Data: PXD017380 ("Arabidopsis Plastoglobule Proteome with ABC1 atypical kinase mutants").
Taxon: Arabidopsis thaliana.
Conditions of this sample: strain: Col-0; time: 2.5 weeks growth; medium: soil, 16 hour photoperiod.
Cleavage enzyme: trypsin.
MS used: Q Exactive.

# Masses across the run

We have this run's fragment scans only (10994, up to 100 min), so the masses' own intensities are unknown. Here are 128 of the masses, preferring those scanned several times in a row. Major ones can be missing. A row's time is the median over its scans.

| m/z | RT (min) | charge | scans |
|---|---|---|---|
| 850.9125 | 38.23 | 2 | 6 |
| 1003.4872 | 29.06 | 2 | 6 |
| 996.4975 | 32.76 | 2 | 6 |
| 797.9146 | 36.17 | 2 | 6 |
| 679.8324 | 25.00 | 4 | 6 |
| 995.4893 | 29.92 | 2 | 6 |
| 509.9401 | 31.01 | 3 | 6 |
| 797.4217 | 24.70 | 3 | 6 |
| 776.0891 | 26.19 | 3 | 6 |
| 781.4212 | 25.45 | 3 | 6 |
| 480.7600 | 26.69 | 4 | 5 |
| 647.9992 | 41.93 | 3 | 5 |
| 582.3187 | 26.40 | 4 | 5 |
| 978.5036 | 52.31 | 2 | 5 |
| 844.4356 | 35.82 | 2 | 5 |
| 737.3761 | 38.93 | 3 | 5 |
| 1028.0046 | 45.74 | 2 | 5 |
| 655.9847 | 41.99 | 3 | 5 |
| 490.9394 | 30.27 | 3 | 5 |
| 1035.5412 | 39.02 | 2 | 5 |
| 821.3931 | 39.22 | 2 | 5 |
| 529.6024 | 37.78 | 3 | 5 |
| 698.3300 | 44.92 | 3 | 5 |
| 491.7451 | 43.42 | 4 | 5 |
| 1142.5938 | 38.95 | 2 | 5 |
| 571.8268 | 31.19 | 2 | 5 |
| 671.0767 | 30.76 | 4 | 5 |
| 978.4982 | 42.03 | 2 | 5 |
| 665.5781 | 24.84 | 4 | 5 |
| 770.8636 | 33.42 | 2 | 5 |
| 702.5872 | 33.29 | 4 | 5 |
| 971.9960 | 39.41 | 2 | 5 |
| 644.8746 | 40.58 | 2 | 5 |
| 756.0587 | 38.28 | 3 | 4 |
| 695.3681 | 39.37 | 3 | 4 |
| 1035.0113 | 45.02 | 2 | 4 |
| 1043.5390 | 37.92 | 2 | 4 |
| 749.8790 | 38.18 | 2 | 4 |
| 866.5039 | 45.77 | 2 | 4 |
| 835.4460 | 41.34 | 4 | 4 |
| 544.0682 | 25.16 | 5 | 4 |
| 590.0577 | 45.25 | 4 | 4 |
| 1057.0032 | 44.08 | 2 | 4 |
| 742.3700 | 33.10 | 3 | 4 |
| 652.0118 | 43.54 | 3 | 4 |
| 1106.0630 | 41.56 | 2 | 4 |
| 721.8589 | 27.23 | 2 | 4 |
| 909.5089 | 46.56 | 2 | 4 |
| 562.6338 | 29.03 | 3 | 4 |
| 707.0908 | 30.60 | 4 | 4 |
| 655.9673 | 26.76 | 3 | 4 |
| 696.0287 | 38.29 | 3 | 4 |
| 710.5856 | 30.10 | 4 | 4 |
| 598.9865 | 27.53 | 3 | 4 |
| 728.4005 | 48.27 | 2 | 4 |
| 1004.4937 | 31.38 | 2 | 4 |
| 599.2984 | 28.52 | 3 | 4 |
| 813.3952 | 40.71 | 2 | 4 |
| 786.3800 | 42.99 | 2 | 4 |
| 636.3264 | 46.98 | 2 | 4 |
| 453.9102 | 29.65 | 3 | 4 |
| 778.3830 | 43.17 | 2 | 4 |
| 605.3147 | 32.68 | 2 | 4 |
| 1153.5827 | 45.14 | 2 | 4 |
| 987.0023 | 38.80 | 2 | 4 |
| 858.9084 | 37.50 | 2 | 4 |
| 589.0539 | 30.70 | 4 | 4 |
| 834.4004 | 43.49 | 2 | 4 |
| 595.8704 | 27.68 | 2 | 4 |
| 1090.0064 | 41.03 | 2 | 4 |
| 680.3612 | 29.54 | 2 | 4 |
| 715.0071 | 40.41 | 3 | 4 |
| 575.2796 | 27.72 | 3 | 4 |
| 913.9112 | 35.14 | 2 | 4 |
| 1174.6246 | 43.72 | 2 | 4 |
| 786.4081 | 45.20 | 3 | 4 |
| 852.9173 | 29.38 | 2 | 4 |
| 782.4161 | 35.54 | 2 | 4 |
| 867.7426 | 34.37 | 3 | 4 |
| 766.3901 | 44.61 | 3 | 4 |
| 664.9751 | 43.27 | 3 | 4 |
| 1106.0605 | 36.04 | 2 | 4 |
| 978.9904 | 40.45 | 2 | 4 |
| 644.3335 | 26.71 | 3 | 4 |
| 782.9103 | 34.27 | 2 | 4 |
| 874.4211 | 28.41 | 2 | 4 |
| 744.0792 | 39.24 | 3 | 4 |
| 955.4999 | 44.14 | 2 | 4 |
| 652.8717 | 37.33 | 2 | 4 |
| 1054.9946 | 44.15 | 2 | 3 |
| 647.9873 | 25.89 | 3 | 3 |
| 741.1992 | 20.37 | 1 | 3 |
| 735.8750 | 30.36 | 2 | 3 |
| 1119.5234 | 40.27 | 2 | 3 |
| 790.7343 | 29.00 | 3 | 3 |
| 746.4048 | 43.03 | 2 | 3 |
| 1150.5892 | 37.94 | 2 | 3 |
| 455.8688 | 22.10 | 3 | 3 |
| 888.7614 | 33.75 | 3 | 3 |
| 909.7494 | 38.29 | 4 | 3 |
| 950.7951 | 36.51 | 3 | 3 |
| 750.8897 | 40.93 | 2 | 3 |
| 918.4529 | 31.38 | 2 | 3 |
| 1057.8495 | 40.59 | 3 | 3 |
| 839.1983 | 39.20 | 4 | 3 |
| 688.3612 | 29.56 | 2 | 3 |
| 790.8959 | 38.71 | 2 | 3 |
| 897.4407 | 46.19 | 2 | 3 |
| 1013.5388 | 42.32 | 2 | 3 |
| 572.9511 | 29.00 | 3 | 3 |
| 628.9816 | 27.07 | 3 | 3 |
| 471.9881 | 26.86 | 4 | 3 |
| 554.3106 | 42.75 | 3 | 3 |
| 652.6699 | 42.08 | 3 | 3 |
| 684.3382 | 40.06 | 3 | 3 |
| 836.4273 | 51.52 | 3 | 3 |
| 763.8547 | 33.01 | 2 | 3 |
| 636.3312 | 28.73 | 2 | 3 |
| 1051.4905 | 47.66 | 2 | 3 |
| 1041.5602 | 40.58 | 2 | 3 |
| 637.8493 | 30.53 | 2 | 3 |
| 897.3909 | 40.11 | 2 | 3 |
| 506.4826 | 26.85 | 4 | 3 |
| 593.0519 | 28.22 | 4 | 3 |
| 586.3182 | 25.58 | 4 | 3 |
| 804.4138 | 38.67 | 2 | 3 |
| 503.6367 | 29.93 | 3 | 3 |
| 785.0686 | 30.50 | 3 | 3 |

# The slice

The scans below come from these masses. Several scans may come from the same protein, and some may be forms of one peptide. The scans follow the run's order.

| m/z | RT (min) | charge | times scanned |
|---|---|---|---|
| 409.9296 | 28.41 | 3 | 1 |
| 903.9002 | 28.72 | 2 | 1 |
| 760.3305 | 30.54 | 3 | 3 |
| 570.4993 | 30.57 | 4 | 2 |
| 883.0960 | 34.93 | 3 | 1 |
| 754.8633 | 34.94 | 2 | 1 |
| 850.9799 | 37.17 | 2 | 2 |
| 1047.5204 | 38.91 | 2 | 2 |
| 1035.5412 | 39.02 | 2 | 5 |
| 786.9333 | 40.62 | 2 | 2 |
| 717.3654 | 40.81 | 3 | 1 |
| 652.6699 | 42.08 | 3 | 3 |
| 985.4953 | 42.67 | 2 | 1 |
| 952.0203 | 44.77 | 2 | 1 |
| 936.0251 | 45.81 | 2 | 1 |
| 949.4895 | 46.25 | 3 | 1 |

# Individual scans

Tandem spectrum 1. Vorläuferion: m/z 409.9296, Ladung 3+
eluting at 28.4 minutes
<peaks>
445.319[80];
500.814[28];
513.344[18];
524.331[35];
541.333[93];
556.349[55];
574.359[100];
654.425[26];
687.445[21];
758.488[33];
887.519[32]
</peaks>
Putative peptide: KVLEALEGLKK
Reliability: 0.99
Could also be: none found
Protein: Small ribosomal subunit protein bS20c (RPS20, Q9ASV6)
Annotation:
445.32 y4
574.36 y5
687.45 y6
758.49 y7
887.52 y8
500.81 y9++
541.33 b5
654.43 b6
556.35 y5-H2O
513.34 a5

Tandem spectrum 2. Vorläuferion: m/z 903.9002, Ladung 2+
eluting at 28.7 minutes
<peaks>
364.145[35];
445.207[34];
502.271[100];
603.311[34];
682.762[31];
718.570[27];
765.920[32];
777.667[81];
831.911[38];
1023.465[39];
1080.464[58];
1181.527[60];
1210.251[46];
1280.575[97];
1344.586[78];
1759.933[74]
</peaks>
Putative peptide: FESVYTGGTM(ox)DTPNSGK
Reliability: 0.90
Could also be: none found
Protein: hypothetical protein (AT9943_LOCUS20710, A0A7G2FIE4)
Annotation:
502.27 y5
603.31 y6
1023.47 y10
1080.46 y11
1181.53 y12
1344.59 y13
364.15 b3
1280.58 y13-CH4SO
445.21 b4-H2O

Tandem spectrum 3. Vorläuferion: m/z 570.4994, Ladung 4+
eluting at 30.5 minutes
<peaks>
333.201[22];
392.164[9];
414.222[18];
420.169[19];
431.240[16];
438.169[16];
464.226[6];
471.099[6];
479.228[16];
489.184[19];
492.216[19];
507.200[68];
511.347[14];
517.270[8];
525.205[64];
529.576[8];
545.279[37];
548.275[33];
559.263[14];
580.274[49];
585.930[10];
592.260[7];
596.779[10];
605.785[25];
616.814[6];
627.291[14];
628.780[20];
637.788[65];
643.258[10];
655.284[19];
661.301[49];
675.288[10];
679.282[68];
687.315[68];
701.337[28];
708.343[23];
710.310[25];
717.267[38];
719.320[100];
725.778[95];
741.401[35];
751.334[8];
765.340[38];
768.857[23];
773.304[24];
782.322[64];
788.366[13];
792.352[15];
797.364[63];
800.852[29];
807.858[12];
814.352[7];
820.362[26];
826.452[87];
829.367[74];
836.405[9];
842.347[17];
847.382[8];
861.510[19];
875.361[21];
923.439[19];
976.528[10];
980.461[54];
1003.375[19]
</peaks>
Putative peptide: EHGNSPGYYDGRYW(diox)TMWK
Reliability: 0.20
Could also be: EHGNSPGYYDGRYWTM(diox)WK (0.15)
Protein: Ribulose bisphosphate carboxylase small subunit 1A, chloroplastic (RBCS-1A, P10795), if the peptide is right
Annotation for the leading candidate:
580.27 y8++
637.79 y9++
719.32 y10++
800.85 y11++
829.37 y12++
525.21 b5
679.28 b7
842.35 b8
765.34 y5-H2O
628.78 y9-H2O++
710.31 y10-H2O++
820.36 y12-H2O++
420.17 b4-H2O
507.20 b5-H2O
814.35 a8

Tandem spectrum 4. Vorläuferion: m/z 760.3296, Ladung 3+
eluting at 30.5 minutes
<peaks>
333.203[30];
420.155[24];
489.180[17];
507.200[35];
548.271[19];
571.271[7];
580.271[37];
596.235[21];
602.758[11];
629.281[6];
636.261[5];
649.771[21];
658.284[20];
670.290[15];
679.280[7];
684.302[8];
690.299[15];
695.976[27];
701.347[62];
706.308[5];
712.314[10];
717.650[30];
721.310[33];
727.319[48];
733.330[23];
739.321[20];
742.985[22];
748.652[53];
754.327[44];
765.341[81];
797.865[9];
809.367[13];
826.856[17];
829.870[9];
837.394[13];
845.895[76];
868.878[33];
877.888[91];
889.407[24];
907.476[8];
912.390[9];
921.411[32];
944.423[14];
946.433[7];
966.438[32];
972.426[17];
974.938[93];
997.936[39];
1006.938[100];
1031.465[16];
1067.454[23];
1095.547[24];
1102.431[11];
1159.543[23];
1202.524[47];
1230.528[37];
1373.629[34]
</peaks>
Putative peptide: EHGNSPGYYDGRYWTM(diox)WK
Reliability: 0.15
Could also be: EHGNSPGYYDGRYW(diox)TMWK (0.15); EHGNSPGYYDGRYWTMW(diox)K (0.10)
Protein: Ribulose bisphosphate carboxylase small subunit 1A, chloroplastic (RBCS-1A, P10795), if the peptide is right
Annotation for the leading candidate:
1159.54 y8
580.27 y8++
877.89 y13++
921.41 y14++
1006.94 y16++
679.28 b7
765.34 y5-H2O
571.27 y8-H2O++
629.28 y9-NH3++
868.88 y13-H2O++
912.39 y14-H2O++
997.94 y16-H2O++
507.20 b5-H2O
1102.43 b10-H2O
658.28 b12-H2O++
754.33 precursor-H2O+++
596.24 int(PGYYD)

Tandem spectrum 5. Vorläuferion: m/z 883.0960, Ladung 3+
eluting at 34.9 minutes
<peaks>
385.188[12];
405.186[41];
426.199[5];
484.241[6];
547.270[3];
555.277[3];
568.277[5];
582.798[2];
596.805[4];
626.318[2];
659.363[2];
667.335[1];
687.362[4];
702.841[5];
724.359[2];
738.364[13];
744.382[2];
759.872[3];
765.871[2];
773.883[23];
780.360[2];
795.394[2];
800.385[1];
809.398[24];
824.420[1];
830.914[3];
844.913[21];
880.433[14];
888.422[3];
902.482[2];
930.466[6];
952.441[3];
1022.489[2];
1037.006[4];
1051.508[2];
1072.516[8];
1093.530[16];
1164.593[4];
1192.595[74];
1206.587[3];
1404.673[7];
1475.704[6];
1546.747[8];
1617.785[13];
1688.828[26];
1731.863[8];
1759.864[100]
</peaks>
Putative peptide: AVEIHHGWYVPDAAAAAPSEAVPM(ox)AA
Reliability: 0.99
Could also be: none found
Protein: Small ribosomal subunit protein bS20c (RPS20, Q9ASV6)
Annotation:
405.19 y4
888.42 y9
687.36 b6
744.38 b7
930.47 b8
1093.53 b9
547.27 b9++
1192.60 b10
596.81 b10++
1404.67 b12
702.84 b12++
1475.70 b13
738.36 b13++
1546.75 b14
773.88 b14++
1617.79 b15
809.40 b15++
1688.83 b16
844.91 b16++
1759.86 b17
880.43 b17++
1037.01 b20++
1072.52 b21++
824.42 y9-CH4SO
800.39 b15-H2O++
659.36 a6
1164.59 a10
1731.86 a17
426.20 int(PDAAA)
484.24 int(PSEAV)

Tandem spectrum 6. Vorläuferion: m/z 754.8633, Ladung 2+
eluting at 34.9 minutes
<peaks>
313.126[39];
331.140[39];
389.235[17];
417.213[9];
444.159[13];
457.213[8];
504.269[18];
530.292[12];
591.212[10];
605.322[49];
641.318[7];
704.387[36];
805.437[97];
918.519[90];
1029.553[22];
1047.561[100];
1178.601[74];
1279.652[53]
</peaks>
Putative peptide: NDTMELTVTDIEK
Reliability: 0.99
Could also be: none found
Protein: ATP synthase subunit delta, chloroplastic (ATPD, Q9SSS9)
Annotation:
504.27 y4
605.32 y5
704.39 y6
805.44 y7
918.52 y8
1047.56 y9
1178.60 y10
1279.65 y11
591.21 b5
1029.55 y9-H2O
444.16 b4-H2O

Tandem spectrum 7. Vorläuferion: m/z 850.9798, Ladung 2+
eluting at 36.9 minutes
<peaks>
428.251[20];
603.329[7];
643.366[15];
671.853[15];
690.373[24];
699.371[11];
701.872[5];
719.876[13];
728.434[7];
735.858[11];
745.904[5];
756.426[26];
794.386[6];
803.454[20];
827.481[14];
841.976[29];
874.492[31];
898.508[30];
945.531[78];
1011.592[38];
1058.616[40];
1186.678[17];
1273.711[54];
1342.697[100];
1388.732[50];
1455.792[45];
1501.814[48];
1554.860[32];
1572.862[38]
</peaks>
Putative peptide: KALDSQIAALSEDIVK
Reliability: 0.99
Could also be: none found
Protein: AT4g32260/F10M6_100 (PDE334, Q42139)
Annotation:
603.33 y5
690.37 y6
803.45 y7
874.49 y8
945.53 y9
1058.62 y10
1186.68 y11
1273.71 y12
1388.73 y13
1501.81 y14
1572.86 y15
428.25 b4
756.43 b7
827.48 b8
898.51 b9
1011.59 b10
1342.70 b13
671.85 b13++
1455.79 b14
1554.86 b15
719.88 b14-NH3++
728.43 a7
841.98 precursor-H2O++

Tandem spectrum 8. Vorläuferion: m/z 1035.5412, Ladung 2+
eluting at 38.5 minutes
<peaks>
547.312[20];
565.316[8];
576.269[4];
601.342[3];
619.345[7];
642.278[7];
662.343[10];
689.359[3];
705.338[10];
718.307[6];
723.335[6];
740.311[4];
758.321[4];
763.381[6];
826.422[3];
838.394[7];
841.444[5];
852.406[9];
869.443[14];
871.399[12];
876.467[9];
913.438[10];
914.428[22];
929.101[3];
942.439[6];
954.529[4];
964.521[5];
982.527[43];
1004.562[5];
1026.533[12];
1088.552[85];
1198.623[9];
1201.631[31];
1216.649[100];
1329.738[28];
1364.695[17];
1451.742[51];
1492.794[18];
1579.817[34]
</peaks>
Putative peptide: KFETLSYLPDLTDSELAK
Reliability: 0.90
Could also be: none found
Protein: Ribulose bisphosphate carboxylase small subunit 1A, chloroplastic (RBCS-1A, P10795)
Annotation:
547.31 y5
662.34 y6
763.38 y7
876.47 y8
1088.55 y10
1201.63 y11
1364.70 y12
1451.74 y13
619.35 b5
869.44 b7
982.53 b8
601.34 b5-H2O
689.36 b6-NH3
852.41 b7-NH3
964.52 b8-H2O
841.44 a7
954.53 a8
1026.53 precursor-H2O++

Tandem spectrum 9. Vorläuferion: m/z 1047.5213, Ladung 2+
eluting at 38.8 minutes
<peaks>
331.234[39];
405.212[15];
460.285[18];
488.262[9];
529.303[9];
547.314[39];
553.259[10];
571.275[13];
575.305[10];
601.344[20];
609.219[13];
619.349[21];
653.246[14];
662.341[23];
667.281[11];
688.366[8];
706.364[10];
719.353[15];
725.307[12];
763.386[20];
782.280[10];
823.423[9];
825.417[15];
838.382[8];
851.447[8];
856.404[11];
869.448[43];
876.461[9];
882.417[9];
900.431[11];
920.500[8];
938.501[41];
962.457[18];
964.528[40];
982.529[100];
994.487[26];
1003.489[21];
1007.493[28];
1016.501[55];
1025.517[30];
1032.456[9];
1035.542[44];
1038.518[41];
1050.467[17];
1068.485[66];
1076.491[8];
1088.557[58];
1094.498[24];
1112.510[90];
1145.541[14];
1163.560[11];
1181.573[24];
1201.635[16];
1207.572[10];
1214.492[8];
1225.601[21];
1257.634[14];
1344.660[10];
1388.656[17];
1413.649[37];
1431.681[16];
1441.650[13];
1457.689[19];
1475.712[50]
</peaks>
Compared with scan 8, the neutral mass is about 23.96 Da heavier. Shared peaks include that scan's b5, b7, b8, y5, y6, y7 and y8. Moved by the same mass: scan 8's y10 to 1112.51, y11 to 1225.60, y12 to 1388.66, y13 to 1475.71.
Putative peptide: KFETLSYLPDLTDSELAK + an aluminium ion in place of three protons (+23.958 Da) (site open)
Reliability: 0.90
Could also be: none found
Protein: Ribulose bisphosphate carboxylase small subunit 1A, chloroplastic (RBCS-1A, P10795)
Annotation:
331.23 y3
460.29 y4
547.31 y5
662.34 y6
763.39 y7
876.46 y8
1112.51 y10
1225.60 y11
1388.66 y12
1475.71 y13
405.21 b3
619.35 b5
706.36 b6
869.45 b7
982.53 b8
882.42 b15++
529.30 y5-H2O
1094.50 y10-H2O
1207.57 y11-H2O
1457.69 y13-H2O
488.26 b4-H2O
601.34 b5-H2O
688.37 b6-H2O
851.45 b7-H2O
964.53 b8-H2O
1038.52 precursor-H2O++

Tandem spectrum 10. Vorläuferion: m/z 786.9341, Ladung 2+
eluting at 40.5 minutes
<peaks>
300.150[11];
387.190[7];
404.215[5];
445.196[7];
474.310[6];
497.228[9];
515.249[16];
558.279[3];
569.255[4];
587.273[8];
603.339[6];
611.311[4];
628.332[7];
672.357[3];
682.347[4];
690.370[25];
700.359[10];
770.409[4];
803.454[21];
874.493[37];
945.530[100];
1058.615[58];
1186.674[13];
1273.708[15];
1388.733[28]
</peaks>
Against scan 7, this peptide measures about 128.09 Da lighter. Recurring here: scan 7's y6, y7, y8, y9, y10, y11, y12 and y13. Moved by the same mass: that scan's b7 to 628.33 (b6 here), b9 to 770.41 (b8 here).
Putative peptide: ALDSQIAALSEDIVK
Reliability: 0.99
Could also be: none found
Protein: AT4g32260/F10M6_100 (PDE334, Q42139)
Annotation:
603.34 y5
690.37 y6
803.45 y7
874.49 y8
945.53 y9
1058.62 y10
1186.67 y11
1273.71 y12
1388.73 y13
387.19 b4
515.25 b5
628.33 b6
770.41 b8
672.36 y6-H2O
611.31 b6-NH3
682.35 b7-NH3
445.20 int(LSED)

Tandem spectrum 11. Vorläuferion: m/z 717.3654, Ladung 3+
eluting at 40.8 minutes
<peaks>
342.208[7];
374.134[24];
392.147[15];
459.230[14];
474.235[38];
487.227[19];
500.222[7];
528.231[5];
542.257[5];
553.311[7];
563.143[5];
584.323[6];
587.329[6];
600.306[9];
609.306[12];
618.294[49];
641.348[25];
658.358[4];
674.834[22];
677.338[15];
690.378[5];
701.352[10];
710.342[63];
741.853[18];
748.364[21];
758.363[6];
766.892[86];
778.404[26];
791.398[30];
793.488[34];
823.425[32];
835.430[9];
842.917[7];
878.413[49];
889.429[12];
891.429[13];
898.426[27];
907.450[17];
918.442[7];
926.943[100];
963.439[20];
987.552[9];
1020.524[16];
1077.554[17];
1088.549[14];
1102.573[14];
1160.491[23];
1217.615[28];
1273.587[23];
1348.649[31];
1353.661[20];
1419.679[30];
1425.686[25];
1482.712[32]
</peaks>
Putative peptide: EFDLILAMDDQNKEDILK
Reliability: 0.90
Could also be: none found
Protein: ADP-ribosyl cyclase/cyclic ADP-ribose hydrolase (B7U881)
Annotation:
987.55 y8
1102.57 y9
1217.62 y10
609.31 y10++
1348.65 y11
674.83 y11++
1419.68 y12
710.34 y12++
766.89 y13++
823.43 y14++
392.15 b3
374.13 b3-H2O
487.23 b4-H2O
600.31 b5-H2O
1273.59 b11-H2O
758.36 b13-H2O++

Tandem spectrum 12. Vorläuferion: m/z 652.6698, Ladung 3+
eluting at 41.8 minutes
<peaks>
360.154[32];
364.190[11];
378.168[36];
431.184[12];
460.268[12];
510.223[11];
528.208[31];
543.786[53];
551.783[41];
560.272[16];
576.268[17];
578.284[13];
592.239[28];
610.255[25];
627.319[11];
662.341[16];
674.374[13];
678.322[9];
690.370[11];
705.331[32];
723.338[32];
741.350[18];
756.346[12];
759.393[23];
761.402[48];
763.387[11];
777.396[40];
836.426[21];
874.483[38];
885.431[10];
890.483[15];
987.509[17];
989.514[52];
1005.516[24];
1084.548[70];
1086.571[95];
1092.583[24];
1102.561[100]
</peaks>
Putative peptide: none found

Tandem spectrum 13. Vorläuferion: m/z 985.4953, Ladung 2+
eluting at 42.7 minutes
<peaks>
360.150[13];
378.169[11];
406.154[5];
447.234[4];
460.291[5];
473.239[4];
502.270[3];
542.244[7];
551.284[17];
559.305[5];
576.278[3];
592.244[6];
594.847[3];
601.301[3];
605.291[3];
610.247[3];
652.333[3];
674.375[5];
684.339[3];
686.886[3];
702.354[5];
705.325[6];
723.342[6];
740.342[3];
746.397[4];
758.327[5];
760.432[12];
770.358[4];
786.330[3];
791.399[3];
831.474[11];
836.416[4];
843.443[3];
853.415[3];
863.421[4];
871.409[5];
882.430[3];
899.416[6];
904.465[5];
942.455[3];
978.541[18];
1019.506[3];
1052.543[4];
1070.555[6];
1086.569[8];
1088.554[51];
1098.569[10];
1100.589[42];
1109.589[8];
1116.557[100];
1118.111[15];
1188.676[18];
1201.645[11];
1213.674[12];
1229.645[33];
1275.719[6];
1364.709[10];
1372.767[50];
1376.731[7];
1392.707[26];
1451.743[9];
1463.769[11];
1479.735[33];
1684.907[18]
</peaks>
Putative peptide: FETLSYLPDLTDS(fo)ELAK
Reliability: 0.25
Could also be: FETLSYLPDLT(fo)DSELAK (0.10)
Protein: Ribulose bisphosphate carboxylase small subunit 1A, chloroplastic (RBCS-1A, P10795), if the peptide is right
Annotation for the leading candidate:
460.29 y4
791.40 y7
904.47 y8
1019.51 y9
1116.56 y10
1229.65 y11
1392.71 y12
1479.74 y13
378.17 b3
473.24 b4-H2O
723.34 b6-H2O
836.42 b7-H2O

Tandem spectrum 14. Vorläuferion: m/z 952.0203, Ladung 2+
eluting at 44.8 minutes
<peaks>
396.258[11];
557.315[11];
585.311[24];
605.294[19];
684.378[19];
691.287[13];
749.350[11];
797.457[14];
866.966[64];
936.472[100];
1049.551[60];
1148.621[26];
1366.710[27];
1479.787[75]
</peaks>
Putative peptide: GLPGVLW(diox)VLPDSYIDVK
Reliability: 0.40
Could also be: none found
Protein: Multiple organellar RNA editing factor 9, chloroplastic (MORF9, Q9LPZ1), if the peptide is right
Annotation:
936.47 y8
1049.55 y9
1148.62 y10
1366.71 y11
1479.79 y12
866.97 y15++
684.38 int(PGVLW(diox)V)

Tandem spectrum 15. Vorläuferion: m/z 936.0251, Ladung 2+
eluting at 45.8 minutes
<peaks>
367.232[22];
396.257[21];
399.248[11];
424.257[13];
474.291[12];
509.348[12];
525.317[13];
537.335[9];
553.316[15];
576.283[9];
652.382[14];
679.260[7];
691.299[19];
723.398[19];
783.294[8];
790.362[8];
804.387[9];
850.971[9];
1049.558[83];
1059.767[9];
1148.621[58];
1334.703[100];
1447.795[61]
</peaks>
Putative peptide: GLPGVLWVLPDSYIDVK
Reliability: 0.90
Could also be: none found
Protein: Multiple organellar RNA editing factor 9, chloroplastic (MORF9, Q9LPZ1)
Annotation:
474.29 y4
1049.56 y9
1148.62 y10
1334.70 y11
1447.80 y12
850.97 y15++
424.26 b5
537.34 b6
509.35 a6
367.23 int(LPGV)
553.32 int(PGVLW)
652.38 int(PGVLWV)
691.30 int(PDSYID)

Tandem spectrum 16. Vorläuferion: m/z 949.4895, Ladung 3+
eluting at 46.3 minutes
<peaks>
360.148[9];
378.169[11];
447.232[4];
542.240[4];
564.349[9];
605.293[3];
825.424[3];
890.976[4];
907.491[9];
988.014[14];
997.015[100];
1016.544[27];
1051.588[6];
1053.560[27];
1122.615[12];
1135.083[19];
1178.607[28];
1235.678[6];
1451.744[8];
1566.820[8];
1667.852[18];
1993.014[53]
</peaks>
Putative peptide: no confident match

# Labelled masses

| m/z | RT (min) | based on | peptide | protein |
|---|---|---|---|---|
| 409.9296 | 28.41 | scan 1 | KVLEALEGLKK | RPS20 |
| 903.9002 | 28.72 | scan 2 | FESVYTGGTM(ox)DTPNSGK | hypothetical protein (A0A7G2FIE4) |
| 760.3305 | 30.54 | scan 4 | EHGNSPGYYDGRYWTM(diox)WK (only a guess) | RBCS-1A, if the peptide is right |
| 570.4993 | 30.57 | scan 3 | EHGNSPGYYDGRYW(diox)TMWK (only a guess) | RBCS-1A, if the peptide is right |
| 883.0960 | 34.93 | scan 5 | AVEIHHGWYVPDAAAAAPSEAVPM(ox)AA | RPS20 |
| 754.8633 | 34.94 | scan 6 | NDTMELTVTDIEK | ATPD |
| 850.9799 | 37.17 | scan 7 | KALDSQIAALSEDIVK | PDE334 |
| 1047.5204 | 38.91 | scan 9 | KFETLSYLPDLTDSELAK + an aluminium ion in place of three protons (+23.958 Da) (site open) | RBCS-1A |
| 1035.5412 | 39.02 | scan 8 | KFETLSYLPDLTDSELAK | RBCS-1A |
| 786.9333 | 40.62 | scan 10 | ALDSQIAALSEDIVK | PDE334 |
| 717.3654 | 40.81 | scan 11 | EFDLILAMDDQNKEDILK | ADP-ribosyl cyclase/cyclic ADP-ribose hydrolase (B7U881) |
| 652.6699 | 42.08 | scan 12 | unassigned | - |
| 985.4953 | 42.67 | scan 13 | FETLSYLPDLTDS(fo)ELAK (only a guess) | RBCS-1A, if the peptide is right |
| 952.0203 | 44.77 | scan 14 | GLPGVLW(diox)VLPDSYIDVK (only a guess) | MORF9, if the peptide is right |
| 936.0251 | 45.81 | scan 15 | GLPGVLWVLPDSYIDVK | MORF9 |
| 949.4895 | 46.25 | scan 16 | unassigned | - |

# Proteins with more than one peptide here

- Scans 1 and 5: 2 peptides of Small ribosomal subunit protein bS20c (RPS20, Q9ASV6). These scans cover residues 117-127 and 177-202 of its 202 residues.
- Scans 7 and 10: 2 peptides of AT4g32260/F10M6_100 (PDE334, Q42139). These scans cover residues 199-214 of its 219 residues.